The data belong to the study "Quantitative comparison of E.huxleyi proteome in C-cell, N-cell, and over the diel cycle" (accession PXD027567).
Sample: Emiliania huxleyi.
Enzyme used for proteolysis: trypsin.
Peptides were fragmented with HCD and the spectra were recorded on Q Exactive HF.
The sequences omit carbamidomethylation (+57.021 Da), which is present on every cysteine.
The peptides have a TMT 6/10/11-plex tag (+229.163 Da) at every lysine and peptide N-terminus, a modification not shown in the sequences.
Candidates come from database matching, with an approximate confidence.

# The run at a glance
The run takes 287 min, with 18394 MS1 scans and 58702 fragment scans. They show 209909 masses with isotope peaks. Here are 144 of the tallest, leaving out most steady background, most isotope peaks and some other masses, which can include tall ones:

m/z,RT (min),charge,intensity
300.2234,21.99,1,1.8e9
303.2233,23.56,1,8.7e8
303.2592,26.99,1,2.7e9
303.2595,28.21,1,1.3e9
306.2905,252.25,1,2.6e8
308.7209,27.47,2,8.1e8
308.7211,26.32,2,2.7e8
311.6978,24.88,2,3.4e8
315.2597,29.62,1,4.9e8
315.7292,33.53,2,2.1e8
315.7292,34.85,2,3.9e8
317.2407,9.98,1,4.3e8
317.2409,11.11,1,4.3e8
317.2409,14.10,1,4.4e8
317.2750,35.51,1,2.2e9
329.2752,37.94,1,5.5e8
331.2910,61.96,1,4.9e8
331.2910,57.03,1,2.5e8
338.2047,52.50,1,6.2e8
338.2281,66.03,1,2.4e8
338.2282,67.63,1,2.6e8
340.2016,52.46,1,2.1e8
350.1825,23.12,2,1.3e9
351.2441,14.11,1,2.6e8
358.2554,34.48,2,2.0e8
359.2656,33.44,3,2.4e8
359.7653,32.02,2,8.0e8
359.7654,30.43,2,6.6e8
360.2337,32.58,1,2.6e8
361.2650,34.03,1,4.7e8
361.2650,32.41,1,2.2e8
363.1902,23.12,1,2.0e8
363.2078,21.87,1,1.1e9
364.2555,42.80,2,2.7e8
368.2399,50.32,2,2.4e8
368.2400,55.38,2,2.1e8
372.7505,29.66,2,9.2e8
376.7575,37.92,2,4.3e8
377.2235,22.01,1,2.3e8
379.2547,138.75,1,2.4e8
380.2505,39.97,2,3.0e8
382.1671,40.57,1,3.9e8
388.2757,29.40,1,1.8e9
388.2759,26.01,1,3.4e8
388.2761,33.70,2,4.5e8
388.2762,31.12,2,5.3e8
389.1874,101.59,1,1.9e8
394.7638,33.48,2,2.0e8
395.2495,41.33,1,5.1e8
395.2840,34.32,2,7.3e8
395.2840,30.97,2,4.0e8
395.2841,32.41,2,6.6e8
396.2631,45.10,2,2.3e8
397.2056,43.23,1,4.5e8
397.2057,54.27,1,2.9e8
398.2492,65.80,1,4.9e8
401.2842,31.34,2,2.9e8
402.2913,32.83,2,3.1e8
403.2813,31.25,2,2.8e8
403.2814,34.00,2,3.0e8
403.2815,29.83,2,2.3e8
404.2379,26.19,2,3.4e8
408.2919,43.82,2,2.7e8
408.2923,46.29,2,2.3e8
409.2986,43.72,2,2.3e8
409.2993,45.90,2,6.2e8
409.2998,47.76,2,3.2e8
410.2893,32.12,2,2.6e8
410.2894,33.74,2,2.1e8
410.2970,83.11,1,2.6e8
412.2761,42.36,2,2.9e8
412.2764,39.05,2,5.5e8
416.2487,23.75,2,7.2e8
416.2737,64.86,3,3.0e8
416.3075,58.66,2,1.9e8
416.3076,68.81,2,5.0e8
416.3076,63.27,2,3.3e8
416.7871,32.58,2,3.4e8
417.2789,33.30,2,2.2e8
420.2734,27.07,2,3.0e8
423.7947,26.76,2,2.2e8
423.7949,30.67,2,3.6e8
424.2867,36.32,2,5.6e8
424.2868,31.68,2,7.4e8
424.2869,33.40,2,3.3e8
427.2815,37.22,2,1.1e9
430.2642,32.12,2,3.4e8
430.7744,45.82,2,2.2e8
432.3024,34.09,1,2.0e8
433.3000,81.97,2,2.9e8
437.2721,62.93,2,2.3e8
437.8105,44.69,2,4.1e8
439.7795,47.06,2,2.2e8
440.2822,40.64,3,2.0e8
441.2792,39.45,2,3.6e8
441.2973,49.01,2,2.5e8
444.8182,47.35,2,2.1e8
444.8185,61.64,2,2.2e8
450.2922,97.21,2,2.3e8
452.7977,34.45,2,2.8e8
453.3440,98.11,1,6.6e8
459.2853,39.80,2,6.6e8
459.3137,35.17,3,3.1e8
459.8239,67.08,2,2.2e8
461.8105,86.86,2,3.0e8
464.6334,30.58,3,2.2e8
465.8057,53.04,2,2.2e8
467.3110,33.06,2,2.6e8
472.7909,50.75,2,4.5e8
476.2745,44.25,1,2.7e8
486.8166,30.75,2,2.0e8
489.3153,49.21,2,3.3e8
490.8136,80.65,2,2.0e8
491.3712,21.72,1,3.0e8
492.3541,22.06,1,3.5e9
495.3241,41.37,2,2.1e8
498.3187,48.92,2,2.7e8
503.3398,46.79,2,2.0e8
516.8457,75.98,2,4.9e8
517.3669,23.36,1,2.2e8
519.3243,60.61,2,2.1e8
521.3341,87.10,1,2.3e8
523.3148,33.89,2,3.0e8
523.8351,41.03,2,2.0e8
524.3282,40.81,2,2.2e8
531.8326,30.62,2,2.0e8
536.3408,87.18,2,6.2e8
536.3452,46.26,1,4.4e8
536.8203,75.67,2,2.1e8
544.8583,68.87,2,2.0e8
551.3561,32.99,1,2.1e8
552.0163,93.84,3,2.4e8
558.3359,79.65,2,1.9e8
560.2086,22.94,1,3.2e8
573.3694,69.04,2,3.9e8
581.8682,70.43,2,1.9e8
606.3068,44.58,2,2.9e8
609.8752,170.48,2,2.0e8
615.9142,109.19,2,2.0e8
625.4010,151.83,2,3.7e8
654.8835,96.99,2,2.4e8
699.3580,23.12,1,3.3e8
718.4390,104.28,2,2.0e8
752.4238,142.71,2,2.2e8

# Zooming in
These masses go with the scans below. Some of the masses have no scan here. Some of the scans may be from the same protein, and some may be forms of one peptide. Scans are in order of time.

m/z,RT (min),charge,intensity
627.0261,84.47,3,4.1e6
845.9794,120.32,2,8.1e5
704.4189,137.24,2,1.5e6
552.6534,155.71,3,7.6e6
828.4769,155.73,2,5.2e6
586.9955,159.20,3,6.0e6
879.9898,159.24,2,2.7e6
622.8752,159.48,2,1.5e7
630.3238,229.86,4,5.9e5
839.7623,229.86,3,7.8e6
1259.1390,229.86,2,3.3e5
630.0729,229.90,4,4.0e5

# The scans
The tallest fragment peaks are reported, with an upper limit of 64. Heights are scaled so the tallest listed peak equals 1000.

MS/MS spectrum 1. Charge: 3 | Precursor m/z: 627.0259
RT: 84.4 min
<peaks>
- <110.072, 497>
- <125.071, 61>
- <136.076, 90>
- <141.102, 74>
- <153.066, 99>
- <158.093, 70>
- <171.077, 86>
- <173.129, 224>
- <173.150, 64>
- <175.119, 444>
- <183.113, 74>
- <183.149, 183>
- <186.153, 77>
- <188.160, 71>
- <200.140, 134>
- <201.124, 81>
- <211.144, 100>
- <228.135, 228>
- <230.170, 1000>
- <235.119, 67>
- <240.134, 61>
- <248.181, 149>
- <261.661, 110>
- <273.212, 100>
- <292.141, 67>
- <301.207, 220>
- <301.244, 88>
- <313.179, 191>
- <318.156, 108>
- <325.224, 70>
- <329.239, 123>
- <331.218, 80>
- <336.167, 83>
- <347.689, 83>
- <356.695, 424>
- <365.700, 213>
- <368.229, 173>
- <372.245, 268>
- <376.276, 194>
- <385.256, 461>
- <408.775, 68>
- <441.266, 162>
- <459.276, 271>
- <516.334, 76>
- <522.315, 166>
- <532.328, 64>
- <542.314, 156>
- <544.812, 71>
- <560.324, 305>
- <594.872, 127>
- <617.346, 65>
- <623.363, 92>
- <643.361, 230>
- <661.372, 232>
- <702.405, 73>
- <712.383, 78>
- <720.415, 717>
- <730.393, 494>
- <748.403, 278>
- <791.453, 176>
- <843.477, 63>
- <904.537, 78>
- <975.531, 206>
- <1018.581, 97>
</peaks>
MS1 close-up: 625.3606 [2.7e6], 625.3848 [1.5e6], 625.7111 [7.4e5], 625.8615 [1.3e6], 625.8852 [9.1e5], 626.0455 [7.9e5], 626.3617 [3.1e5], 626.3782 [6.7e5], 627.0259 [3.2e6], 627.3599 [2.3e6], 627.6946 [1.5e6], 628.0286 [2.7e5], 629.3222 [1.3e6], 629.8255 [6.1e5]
Marked peaks: y1 +R at 175.119 | y3 +PI at 385.256 | y4 +H at 522.315 | y4++ at 261.661 | y5 +T at 623.363 | y6 +P at 720.415 | y7 +A at 791.453 | y8 +L at 904.537 | y9 +N at 1018.581 | b1 +A at 301.207 | b2 +A at 372.245 | b3 +S at 459.276 | b4 +T at 560.324 | b5 +T at 661.372 | b6 +S at 748.403 | b8 +IN at 975.531 | y1-NH3 at 158.093 | y3-NH3 at 368.229 | y6-H2O at 702.405 | b3-H2O at 441.266 | b4-H2O at 542.314 | b5-H2O at 643.361 | b6-H2O at 730.393 | b7-H2O at 843.477 | a1 at 273.212 | a4 at 532.328 | int. SI-CO at 173.129 | int. SI-H2O at 183.113 | int. PI-CO at 183.149 | int. IN-CO at 200.140 | int. SI at 201.124 | int. PI at 211.144 | int. IN at 228.135 | int. HP at 235.119 | int. PTH-H2O at 318.156 | int. PTH at 336.167 | immonium H at 110.072 | cleaved tag at 230.170
Best match: AASTTSINLAPTHPIR
Est. probability: 0.99
Source protein: 14-3-3 domain-containing protein (EHUX00137_LOCUS32440, A0A6U8JUE1)

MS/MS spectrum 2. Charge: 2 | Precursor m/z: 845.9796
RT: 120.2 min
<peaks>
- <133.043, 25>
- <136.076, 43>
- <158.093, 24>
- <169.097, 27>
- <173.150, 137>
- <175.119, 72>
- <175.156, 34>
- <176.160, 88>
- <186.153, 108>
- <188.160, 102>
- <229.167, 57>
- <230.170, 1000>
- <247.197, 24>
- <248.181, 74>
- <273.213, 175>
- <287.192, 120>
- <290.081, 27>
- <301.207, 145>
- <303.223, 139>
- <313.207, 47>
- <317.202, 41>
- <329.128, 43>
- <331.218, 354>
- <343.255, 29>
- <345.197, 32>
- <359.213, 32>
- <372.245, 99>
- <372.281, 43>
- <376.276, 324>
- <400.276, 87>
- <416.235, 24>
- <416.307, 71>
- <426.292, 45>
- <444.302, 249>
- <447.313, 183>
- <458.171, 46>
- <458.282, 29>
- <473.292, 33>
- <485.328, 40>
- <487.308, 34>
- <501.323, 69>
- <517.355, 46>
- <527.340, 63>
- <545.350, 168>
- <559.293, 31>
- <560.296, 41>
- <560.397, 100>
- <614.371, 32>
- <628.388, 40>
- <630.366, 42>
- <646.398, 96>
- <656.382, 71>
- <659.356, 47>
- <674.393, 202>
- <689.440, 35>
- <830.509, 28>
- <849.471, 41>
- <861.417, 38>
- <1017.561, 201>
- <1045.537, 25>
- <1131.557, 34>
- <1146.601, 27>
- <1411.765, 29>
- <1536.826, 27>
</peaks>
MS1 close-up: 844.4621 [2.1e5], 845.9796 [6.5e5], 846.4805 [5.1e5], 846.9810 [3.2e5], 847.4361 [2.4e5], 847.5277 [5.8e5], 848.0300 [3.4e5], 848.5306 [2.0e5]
Marked peaks: y1 +K at 376.276 | y2 +A at 447.313 | y3 +L at 560.397 | y4 +E at 689.440 | y5 +C at 849.471 | y7 +PA at 1017.561 | y8 +E at 1146.601 | b1 +T at 331.218 | b2 +L at 444.302 | b3 +T at 545.350 | b4 +E at 674.393 | b8 at 1131.557 | y5-H2O++ at 416.235 | b2-H2O at 426.292 | b3-H2O at 527.340 | b4-H2O at 656.382 | a1 at 303.223 | a2 at 416.307 | a3 at 517.355 | a4 at 646.398 | int. PA at 169.097 | int. CE at 290.081 | int. PAC at 329.128 | int. EPAC at 458.171 | immonium C(cam) at 133.043 | cleaved tag at 230.170
Best match: TLTEPACELAK
Est. probability: 0.99
Source protein: 14-3-3 domain-containing protein (EHUX00137_LOCUS32440, A0A6U8JUE1)

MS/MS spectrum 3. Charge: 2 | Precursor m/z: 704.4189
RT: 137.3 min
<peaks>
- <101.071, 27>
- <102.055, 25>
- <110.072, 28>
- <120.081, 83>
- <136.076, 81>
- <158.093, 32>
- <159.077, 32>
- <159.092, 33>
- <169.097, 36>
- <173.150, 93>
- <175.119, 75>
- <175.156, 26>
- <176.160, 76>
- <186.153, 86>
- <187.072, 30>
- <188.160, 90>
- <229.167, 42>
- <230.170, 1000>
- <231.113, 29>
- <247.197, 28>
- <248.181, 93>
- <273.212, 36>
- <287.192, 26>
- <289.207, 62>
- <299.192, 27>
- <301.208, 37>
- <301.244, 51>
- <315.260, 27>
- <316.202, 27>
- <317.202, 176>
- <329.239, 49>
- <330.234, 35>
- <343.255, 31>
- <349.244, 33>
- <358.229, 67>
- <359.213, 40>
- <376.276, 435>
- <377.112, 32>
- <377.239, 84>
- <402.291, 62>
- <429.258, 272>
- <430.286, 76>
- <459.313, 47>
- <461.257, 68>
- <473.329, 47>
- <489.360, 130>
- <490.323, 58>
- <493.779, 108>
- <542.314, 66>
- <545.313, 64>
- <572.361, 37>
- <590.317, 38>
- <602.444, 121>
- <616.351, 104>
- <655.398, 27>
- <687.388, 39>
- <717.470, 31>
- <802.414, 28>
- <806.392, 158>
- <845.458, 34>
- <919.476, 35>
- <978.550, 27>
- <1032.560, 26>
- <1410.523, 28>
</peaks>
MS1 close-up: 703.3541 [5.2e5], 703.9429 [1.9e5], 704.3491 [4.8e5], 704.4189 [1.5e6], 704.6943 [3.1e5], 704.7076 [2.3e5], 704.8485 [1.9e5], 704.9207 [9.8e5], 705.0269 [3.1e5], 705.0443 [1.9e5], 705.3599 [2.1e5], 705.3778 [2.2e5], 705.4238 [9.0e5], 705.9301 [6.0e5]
Marked peaks: y1 +K at 376.276 | y2 +L at 489.360 | y3 +I at 602.444 | y4 +D at 717.470 | y6 +CT at 978.550 | b1 +S at 317.202 | b2 +I at 430.286 | b3 +C at 590.317 | b5 +TD at 806.392 | b6 +I at 919.476 | b7 +L at 1032.560 | a1 at 289.207 | a2 at 402.291 | int. CTD at 377.112 | cleaved tag at 230.170
Best match: SICTDILK
Est. probability: 0.99
Source protein: 14-3-3 domain-containing protein (EHUX00137_LOCUS32440, A0A6U8JUE1)

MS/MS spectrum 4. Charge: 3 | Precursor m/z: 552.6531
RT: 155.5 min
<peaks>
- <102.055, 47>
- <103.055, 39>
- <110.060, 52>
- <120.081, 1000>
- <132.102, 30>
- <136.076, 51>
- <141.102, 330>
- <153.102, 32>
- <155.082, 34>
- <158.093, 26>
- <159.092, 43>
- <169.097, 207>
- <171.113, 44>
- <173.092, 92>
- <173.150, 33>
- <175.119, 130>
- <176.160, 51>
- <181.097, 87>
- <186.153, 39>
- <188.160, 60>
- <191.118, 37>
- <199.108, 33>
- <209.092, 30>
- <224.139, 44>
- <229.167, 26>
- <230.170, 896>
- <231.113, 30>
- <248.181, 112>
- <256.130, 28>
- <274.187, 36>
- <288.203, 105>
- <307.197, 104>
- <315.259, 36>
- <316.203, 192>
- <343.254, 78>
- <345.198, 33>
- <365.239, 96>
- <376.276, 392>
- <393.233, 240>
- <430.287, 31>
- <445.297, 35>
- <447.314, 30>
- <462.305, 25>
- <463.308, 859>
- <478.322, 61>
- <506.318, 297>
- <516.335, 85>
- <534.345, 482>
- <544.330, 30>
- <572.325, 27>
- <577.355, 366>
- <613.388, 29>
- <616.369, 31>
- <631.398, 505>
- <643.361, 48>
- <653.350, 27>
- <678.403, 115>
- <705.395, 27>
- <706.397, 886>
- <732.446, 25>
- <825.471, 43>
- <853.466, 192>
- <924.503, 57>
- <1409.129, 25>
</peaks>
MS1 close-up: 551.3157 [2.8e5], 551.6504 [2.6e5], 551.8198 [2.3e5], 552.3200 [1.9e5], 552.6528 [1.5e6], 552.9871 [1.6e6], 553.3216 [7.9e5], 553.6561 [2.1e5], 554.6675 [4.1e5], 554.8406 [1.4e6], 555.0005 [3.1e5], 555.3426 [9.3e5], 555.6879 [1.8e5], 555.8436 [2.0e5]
Marked peaks: y1 +K at 376.276 | y2 +S at 463.308 | y3 +A at 534.345 | y4 +P at 631.398 | y4++ at 316.203 | y5 +T at 732.446 | b1 +Y at 393.233 | b2 +L at 506.318 | b3 +A at 577.355 | b4 +E at 706.397 | b5 +F at 853.466 | b6 +A at 924.503 | y2-H2O at 445.297 | y3-H2O at 516.335 | y4-H2O at 613.388 | y4-H2O++ at 307.197 | a1 at 365.239 | a2 at 478.322 | a4 at 678.403 | a5 at 825.471 | int. PA-CO at 141.102 | int. AT-H2O at 155.082 | int. PA at 169.097 | int. TP-CO at 171.113 | int. AT at 173.092 | int. TP-H2O at 181.097 | int. TP at 199.108 | int. PAS at 256.130 | immonium E at 102.055 | immonium F at 120.081 | immonium Y at 136.076 | cleaved tag at 230.170
Best match: YLAEFATPASK
Est. probability: 0.99
Source protein: 14-3-3 domain-containing protein (EHUX00137_LOCUS32440, A0A6U8JUE1)

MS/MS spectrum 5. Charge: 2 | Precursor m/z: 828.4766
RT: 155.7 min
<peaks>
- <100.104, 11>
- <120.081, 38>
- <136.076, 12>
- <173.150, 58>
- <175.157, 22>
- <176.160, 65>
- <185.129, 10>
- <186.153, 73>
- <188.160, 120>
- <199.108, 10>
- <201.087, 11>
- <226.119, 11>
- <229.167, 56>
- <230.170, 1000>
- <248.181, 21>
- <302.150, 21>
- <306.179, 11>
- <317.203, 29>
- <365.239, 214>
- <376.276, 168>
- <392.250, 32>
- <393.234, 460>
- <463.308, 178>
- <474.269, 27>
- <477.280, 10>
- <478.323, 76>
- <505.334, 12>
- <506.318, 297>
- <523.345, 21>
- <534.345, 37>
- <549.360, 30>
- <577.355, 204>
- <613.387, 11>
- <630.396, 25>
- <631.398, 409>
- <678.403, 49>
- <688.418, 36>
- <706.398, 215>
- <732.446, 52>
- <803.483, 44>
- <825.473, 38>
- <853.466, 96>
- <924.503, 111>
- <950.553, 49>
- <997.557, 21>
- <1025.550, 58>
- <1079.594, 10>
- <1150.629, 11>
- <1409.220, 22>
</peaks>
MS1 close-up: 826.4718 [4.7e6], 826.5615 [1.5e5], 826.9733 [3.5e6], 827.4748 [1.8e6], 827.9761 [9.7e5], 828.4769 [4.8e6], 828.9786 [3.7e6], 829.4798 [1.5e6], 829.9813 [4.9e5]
The same neutral mass as scan 4, in a different charge state and at about the same time. Shared peaks include scan 4's b4, b5, b6, y1, y2, y3, y4 and y5.
Marked peaks: y1 +K at 376.276 | y2 +S at 463.308 | y3 +A at 534.345 | y4 +P at 631.398 | y5 +T at 732.446 | y6 +A at 803.483 | y7 +F at 950.553 | y8 +E at 1079.594 | y9 +A at 1150.629 | b1 +Y at 393.234 | b2 +L at 506.318 | b3 +A at 577.355 | b4 +E at 706.398 | b5 +F at 853.466 | b6 +A at 924.503 | b7 +T at 1025.550 | y4-H2O at 613.387 | a1 at 365.239 | a2 at 478.323 | a3 at 549.360 | a4 at 678.403 | a5 at 825.473 | a7 at 997.557 | int. LA at 185.129 | int. TP at 199.108 | int. AE at 201.087 | immonium F at 120.081 | immonium Y at 136.076 | cleaved tag at 230.170
Best match: YLAEFATPASK
Est. probability: 0.99
Source protein: 14-3-3 domain-containing protein (EHUX00137_LOCUS32440, A0A6U8JUE1)

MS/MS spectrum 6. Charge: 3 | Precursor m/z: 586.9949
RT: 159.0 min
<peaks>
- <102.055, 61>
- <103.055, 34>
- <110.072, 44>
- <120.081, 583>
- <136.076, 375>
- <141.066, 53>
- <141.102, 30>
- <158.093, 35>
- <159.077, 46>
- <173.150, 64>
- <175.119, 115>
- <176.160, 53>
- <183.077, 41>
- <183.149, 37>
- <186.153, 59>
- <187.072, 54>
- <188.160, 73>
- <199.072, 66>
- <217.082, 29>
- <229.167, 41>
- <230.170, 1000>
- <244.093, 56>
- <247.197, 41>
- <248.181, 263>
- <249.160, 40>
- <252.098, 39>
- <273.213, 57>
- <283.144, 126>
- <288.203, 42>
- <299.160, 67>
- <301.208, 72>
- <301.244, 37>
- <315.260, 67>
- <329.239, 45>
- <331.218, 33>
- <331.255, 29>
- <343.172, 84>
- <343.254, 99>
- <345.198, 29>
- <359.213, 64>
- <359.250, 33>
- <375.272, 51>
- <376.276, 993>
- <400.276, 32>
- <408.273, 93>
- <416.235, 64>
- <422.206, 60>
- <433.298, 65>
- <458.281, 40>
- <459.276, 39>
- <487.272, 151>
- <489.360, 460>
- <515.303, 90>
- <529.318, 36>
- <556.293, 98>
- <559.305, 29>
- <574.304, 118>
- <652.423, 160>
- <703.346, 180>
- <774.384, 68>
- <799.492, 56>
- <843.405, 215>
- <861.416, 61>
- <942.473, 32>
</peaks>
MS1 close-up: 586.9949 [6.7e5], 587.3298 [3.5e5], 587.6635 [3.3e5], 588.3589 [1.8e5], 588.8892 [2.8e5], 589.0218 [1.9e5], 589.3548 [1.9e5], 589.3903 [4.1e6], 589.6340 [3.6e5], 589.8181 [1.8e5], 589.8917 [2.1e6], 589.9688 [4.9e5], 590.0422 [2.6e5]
Marked peaks: y1 +K at 376.276 | y2 +L at 489.360 | y3 +Y at 652.423 | y4 +F at 799.492 | b1 +E at 359.213 | b2 +G at 416.235 | b3 +A at 487.272 | b4 +S at 574.304 | b5 +E at 703.346 | b6 +A at 774.384 | b7 +S at 861.416 | y1-NH3 at 359.250 | b4-H2O at 556.293 | b7-H2O at 843.405 | b8-H2O at 942.473 | a1 at 331.218 | a3 at 459.276 | int. AS-H2O at 141.066 | int. AS at 159.077 | int. SE-H2O at 199.072 | int. SE at 217.082 | immonium E at 102.055 | immonium F at 120.081 | immonium Y at 136.076 | cleaved tag at 230.170
Best match: EGASEASVFYLK
Est. probability: 0.99
Source protein: 14-3-3 domain-containing protein (EHUX00137_LOCUS32440, A0A6U8JUE1)

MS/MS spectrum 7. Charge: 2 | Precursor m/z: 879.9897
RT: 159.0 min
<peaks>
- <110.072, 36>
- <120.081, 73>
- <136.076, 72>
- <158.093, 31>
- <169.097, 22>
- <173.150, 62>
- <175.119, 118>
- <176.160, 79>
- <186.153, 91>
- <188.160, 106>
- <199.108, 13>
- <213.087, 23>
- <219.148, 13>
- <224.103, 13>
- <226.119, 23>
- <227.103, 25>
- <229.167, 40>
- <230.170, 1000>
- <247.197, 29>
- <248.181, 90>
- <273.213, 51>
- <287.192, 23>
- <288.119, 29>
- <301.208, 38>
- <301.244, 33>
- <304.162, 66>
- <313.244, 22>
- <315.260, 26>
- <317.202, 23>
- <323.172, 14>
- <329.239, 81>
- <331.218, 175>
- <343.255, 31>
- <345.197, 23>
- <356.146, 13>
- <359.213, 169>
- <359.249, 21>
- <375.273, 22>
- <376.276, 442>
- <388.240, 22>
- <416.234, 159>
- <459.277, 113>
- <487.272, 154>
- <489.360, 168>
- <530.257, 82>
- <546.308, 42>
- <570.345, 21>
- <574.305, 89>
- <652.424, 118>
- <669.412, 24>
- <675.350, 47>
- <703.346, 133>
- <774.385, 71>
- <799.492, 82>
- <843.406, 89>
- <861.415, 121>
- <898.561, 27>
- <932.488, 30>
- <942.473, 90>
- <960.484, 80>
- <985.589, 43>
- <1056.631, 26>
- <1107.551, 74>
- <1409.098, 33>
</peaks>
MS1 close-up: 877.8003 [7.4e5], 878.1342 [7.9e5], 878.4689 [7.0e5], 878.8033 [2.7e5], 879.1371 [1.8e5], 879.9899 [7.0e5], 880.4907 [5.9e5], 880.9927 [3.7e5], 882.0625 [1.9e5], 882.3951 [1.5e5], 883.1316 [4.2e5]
The same neutral mass as scan 6, at another charge and at about the same time. Shared peaks include that scan's b4, b5, b6, b7, y1, y2, y3 and y4.
Marked peaks: y1 +K at 376.276 | y2 +L at 489.360 | y3 +Y at 652.424 | y4 +F at 799.492 | y5 +V at 898.561 | y6 +S at 985.589 | y7 +A at 1056.631 | b1 +E at 359.213 | b2 +G at 416.234 | b3 +A at 487.272 | b4 +S at 574.305 | b5 +E at 703.346 | b6 +A at 774.385 | b7 +S at 861.415 | b8 +V at 960.484 | b9 +F at 1107.551 | y1-NH3 at 359.249 | b7-H2O at 843.406 | b8-H2O at 942.473 | a1 at 331.218 | a2 at 388.240 | a3 at 459.277 | a4 at 546.308 | a5 at 675.350 | a8 at 932.488 | int. ASE at 288.119 | immonium F at 120.081 | immonium Y at 136.076 | cleaved tag at 230.170
Best match: EGASEASVFYLK
Est. probability: 0.99
Source protein: 14-3-3 domain-containing protein (EHUX00137_LOCUS32440, A0A6U8JUE1)

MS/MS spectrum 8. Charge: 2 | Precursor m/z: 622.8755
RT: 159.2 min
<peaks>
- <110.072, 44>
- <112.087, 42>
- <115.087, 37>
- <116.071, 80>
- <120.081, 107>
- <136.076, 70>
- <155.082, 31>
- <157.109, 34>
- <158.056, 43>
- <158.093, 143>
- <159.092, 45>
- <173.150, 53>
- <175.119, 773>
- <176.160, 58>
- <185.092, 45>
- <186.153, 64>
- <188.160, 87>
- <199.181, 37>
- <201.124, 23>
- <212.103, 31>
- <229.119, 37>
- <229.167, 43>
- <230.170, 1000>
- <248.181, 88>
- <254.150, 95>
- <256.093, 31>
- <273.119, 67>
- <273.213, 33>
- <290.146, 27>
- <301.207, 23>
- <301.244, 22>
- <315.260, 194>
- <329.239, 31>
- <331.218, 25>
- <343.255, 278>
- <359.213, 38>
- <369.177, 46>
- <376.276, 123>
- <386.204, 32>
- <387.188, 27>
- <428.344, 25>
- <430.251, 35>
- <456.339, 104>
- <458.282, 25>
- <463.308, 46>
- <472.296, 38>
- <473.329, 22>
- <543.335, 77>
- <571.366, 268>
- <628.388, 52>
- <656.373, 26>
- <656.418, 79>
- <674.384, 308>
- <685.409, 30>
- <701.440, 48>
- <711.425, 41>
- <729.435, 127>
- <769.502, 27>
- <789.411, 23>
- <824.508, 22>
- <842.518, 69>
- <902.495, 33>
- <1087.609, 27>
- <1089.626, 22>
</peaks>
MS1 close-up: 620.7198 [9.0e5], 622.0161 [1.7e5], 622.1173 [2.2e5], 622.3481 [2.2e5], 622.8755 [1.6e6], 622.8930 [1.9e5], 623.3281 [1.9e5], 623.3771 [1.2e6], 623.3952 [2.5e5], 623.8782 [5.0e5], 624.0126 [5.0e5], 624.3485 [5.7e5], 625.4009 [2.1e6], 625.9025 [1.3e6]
Marked peaks: y1 +R at 175.119 | y2 +D at 290.146 | y6 at 674.384 | y7 +D at 789.411 | y8 +L at 902.495 | b1 +L at 343.255 | b2 +L at 456.339 | b3 +D at 571.366 | b4 +G at 628.388 | b5 +T at 729.435 | b6 +L at 842.518 | y1-H2O at 157.109 | y1-NH3 at 158.093 | y2-NH3 at 273.119 | y3-NH3 at 386.204 | y6-H2O at 656.373 | b5-H2O at 711.425 | b6-H2O at 824.508 | a1 at 315.260 | a2 at 428.344 | a5 at 701.440 | int. LD-CO at 201.124 | int. LD at 229.119 | int. LDGT at 387.188 | immonium R-NH3 at 112.087 | cleaved tag at 230.170
Best match: LLDGTLIDR
Est. probability: 0.99
Source protein: 14-3-3 domain-containing protein (EHUX00137_LOCUS32440, A0A6U8JUE1)

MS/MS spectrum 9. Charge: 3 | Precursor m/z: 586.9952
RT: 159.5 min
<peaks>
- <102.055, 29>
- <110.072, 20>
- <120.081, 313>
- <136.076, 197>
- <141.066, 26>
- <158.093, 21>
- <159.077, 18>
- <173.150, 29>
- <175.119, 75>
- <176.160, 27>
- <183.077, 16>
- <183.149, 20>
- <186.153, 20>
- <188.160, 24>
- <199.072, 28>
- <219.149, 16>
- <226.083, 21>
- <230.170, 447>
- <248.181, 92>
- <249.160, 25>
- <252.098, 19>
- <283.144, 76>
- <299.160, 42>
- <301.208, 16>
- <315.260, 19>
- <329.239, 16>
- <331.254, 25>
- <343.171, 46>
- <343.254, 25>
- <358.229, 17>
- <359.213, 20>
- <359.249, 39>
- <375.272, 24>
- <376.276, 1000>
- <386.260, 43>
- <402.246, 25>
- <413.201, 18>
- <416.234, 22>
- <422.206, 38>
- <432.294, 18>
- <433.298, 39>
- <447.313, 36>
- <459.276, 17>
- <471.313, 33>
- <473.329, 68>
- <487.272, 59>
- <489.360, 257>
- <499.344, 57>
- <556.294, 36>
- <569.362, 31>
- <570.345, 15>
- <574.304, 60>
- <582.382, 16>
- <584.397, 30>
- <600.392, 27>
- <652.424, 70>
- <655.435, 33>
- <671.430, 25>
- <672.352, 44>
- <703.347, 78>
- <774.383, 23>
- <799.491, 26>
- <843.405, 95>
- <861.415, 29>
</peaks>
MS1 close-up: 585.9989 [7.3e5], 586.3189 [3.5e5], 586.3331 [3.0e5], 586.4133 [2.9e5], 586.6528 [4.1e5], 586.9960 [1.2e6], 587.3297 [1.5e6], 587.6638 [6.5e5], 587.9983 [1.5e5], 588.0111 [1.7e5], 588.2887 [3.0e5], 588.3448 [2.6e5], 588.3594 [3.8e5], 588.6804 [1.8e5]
Same precursor as scan 6. Shared peaks include scan 6's b4, b5, b6, b7, y1, y2, y3 and y4.
Marked peaks: y1 +K at 376.276 | y2 +L at 489.360 | y3 +Y at 652.424 | y4 +F at 799.491 | b1 +E at 359.213 | b2 +G at 416.234 | b3 +A at 487.272 | b4 +S at 574.304 | b5 +E at 703.347 | b6 +A at 774.383 | b7 +S at 861.415 | y1-NH3 at 359.249 | b4-H2O at 556.294 | b7-H2O at 843.405 | a3 at 459.276 | int. AS-H2O at 141.066 | int. AS at 159.077 | immonium E at 102.055 | immonium F at 120.081 | immonium Y at 136.076 | cleaved tag at 230.170
Best match: EGASEASVFYLK
Est. probability: 0.99
Source protein: 14-3-3 domain-containing protein (EHUX00137_LOCUS32440, A0A6U8JUE1)

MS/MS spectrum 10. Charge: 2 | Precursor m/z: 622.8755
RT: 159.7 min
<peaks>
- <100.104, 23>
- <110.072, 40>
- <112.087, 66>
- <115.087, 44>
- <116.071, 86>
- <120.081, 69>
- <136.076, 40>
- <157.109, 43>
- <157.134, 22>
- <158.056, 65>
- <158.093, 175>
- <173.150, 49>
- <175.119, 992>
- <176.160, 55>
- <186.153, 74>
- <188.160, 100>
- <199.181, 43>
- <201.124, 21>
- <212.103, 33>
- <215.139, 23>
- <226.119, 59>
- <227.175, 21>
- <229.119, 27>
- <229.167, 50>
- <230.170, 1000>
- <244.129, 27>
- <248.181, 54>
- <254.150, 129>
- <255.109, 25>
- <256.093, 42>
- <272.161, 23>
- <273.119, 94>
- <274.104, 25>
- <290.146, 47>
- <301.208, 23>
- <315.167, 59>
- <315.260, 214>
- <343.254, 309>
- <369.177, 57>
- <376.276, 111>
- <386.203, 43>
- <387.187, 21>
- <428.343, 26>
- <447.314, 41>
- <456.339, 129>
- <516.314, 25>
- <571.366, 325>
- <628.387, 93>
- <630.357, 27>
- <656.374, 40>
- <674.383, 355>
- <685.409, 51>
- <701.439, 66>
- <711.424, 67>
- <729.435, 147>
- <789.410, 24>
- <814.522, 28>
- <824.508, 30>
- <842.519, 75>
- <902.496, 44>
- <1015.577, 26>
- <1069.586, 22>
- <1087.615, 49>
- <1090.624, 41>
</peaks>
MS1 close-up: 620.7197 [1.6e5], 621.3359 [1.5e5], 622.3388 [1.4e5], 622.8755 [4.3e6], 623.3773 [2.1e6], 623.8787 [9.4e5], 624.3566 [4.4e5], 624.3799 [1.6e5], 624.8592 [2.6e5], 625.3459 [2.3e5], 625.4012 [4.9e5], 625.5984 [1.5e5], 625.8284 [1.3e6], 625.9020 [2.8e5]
The same precursor as scan 8. Recurring here: that scan's b4, b5, b6, y1, y2, y6, y7 and y8.
Marked peaks: y1 +R at 175.119 | y2 +D at 290.146 | y4 +LI at 516.314 | y6 +GT at 674.383 | y7 +D at 789.410 | y8 +L at 902.496 | b1 +L at 343.254 | b2 +L at 456.339 | b3 +D at 571.366 | b4 +G at 628.387 | b5 +T at 729.435 | b6 +L at 842.519 | y1-H2O at 157.109 | y1-NH3 at 158.093 | y2-NH3 at 273.119 | y3-NH3 at 386.203 | y6-H2O at 656.374 | b5-H2O at 711.424 | b6-H2O at 824.508 | a1 at 315.260 | a2 at 428.343 | a5 at 701.439 | a6 at 814.522 | int. LI-CO at 199.181 | int. LD-CO at 201.124 | int. TL at 215.139 | int. LI at 227.175 | int. LD at 229.119 | int. GTL-H2O at 254.150 | int. DGT-H2O at 256.093 | int. GTL at 272.161 | int. DGT at 274.104 | int. LDGT at 387.187 | immonium R-NH3 at 112.087 | cleaved tag at 230.170
Best match: LLDGTLIDR
Est. probability: 0.99
Source protein: 14-3-3 domain-containing protein (EHUX00137_LOCUS32440, A0A6U8JUE1)

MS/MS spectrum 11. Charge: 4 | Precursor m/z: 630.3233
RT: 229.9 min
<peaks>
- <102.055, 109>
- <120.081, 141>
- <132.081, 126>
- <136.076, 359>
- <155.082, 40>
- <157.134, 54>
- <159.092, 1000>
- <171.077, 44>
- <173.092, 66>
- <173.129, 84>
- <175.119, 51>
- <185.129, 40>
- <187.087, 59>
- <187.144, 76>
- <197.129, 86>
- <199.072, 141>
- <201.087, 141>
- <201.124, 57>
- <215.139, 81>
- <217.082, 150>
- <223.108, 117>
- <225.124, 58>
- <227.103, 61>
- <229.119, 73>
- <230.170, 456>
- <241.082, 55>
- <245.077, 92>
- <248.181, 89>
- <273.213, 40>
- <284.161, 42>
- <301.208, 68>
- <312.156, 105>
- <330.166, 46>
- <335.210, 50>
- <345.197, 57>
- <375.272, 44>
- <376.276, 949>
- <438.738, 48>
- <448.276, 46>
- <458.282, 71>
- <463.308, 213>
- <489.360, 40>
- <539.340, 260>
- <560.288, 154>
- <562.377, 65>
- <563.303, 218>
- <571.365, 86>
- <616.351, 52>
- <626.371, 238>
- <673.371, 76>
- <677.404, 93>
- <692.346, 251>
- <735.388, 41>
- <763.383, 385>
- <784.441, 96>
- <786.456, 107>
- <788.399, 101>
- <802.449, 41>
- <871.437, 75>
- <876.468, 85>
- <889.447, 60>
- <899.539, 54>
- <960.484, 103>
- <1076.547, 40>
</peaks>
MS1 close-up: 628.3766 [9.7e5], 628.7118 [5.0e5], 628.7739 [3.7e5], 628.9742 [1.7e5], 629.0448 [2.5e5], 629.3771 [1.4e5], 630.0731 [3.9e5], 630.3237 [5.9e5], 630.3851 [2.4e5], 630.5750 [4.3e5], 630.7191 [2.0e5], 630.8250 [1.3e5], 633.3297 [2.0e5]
Marked peaks: y1 +K at 376.276 | y2 +Y at 539.340 | y3 +S at 626.371 | b1 +A at 301.208 | b2 +F at 448.276 | b3 +D at 563.303 | b4 +E at 692.346 | b5 +A at 763.383 | b6 +I at 876.468 | b8 +AE at 1076.547 | a1 at 273.213 | a5 at 735.388 | int. LDT-H2O at 312.156 | int. LDT at 330.166 | immonium E at 102.055 | immonium F at 120.081 | immonium Y at 136.076 | cleaved tag at 230.170
Best match: AFDEAIAELDTLDEESYK picked at isotope +1
Est. probability: 0.99
Source protein: 14-3-3 domain-containing protein (EHUX00137_LOCUS32440, A0A6U8JUE1)

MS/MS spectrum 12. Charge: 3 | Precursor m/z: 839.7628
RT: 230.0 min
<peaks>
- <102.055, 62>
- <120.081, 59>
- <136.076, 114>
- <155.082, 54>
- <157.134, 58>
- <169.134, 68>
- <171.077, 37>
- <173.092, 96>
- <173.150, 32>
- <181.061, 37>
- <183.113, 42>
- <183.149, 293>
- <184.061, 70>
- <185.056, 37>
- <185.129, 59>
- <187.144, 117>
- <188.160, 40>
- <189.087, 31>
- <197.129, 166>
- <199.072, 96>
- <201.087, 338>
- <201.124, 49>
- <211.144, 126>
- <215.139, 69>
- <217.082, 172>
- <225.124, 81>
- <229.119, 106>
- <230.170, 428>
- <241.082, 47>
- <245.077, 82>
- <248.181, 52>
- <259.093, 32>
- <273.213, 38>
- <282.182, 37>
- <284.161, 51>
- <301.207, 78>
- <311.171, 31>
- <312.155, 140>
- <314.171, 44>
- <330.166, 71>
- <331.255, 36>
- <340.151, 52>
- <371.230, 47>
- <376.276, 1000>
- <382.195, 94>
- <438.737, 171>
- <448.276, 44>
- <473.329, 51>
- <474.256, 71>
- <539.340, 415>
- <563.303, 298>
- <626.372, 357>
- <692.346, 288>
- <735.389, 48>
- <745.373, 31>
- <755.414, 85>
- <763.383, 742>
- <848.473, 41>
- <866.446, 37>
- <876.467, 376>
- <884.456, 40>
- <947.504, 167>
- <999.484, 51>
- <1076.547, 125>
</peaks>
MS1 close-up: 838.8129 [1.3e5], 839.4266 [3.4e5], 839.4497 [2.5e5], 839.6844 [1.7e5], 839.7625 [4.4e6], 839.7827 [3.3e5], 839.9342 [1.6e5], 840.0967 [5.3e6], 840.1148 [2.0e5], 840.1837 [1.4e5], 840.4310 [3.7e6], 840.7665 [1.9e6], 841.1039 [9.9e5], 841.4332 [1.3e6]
Marked peaks: y1 +K at 376.276 | y2 +Y at 539.340 | y3 +S at 626.372 | y4 +E at 755.414 | y5 +E at 884.456 | y6 +D at 999.484 | b1 +A at 301.207 | b2 +F at 448.276 | b3 +D at 563.303 | b4 +E at 692.346 | b5 +A at 763.383 | b6 +I at 876.467 | b7 +A at 947.504 | b8 +E at 1076.547 | y5-H2O at 866.446 | b5-H2O at 745.373 | a1 at 273.213 | a5 at 735.389 | a6 at 848.473 | int. AI-CO at 157.134 | int. EA-CO at 173.092 | int. AI at 185.129 | int. TL-CO at 187.144 | int. DT-CO at 189.087 | int. TL-H2O at 197.129 | int. DT-H2O at 199.072 | int. EA at 201.087 | int. LD-CO at 201.124 | int. TL at 215.139 | int. DT at 217.082 | int. LD at 229.119 | int. EE-H2O at 241.082 | int. DE at 245.077 | int. EE at 259.093 | int. LDT-H2O at 312.155 | int. EAI at 314.171 | int. LDT at 330.166 | immonium E at 102.055 | immonium F at 120.081 | immonium Y at 136.076 | cleaved tag at 230.170
Best match: AFDEAIAELDTLDEESYK
Est. probability: 0.99
Source protein: 14-3-3 domain-containing protein (EHUX00137_LOCUS32440, A0A6U8JUE1)

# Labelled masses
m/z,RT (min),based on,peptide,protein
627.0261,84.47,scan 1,AASTTSINLAPTHPIR,14-3-3 domain-containing protein (A0A6U8JUE1)
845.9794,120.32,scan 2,TLTEPACELAK,14-3-3 domain-containing protein (A0A6U8JUE1)
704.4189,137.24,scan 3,SICTDILK,14-3-3 domain-containing protein (A0A6U8JUE1)
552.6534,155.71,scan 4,YLAEFATPASK,14-3-3 domain-containing protein (A0A6U8JUE1)
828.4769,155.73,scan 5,YLAEFATPASK,14-3-3 domain-containing protein (A0A6U8JUE1)
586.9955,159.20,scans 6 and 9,EGASEASVFYLK,14-3-3 domain-containing protein (A0A6U8JUE1)
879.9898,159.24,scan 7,EGASEASVFYLK,14-3-3 domain-containing protein (A0A6U8JUE1)
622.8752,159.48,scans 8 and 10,LLDGTLIDR,14-3-3 domain-containing protein (A0A6U8JUE1)
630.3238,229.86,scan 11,AFDEAIAELDTLDEESYK picked at isotope +1,14-3-3 domain-containing protein (A0A6U8JUE1)
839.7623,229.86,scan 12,AFDEAIAELDTLDEESYK,14-3-3 domain-containing protein (A0A6U8JUE1)
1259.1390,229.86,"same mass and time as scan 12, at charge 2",AFDEAIAELDTLDEESYK,14-3-3 domain-containing protein (A0A6U8JUE1)
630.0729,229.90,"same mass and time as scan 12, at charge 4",AFDEAIAELDTLDEESYK,14-3-3 domain-containing protein (A0A6U8JUE1)

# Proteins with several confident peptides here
- Scans 1, 2, 3, 4, 5, 6, 7, 8, 9, 10, 11 and 12: 7 peptides of 14-3-3 domain-containing protein (EHUX00137_LOCUS32440, A0A6U8JUE1). These scans cover residues 93-109, 115-126, 134-144, 157-172, 188-198 and 200-217 of its 240 residues.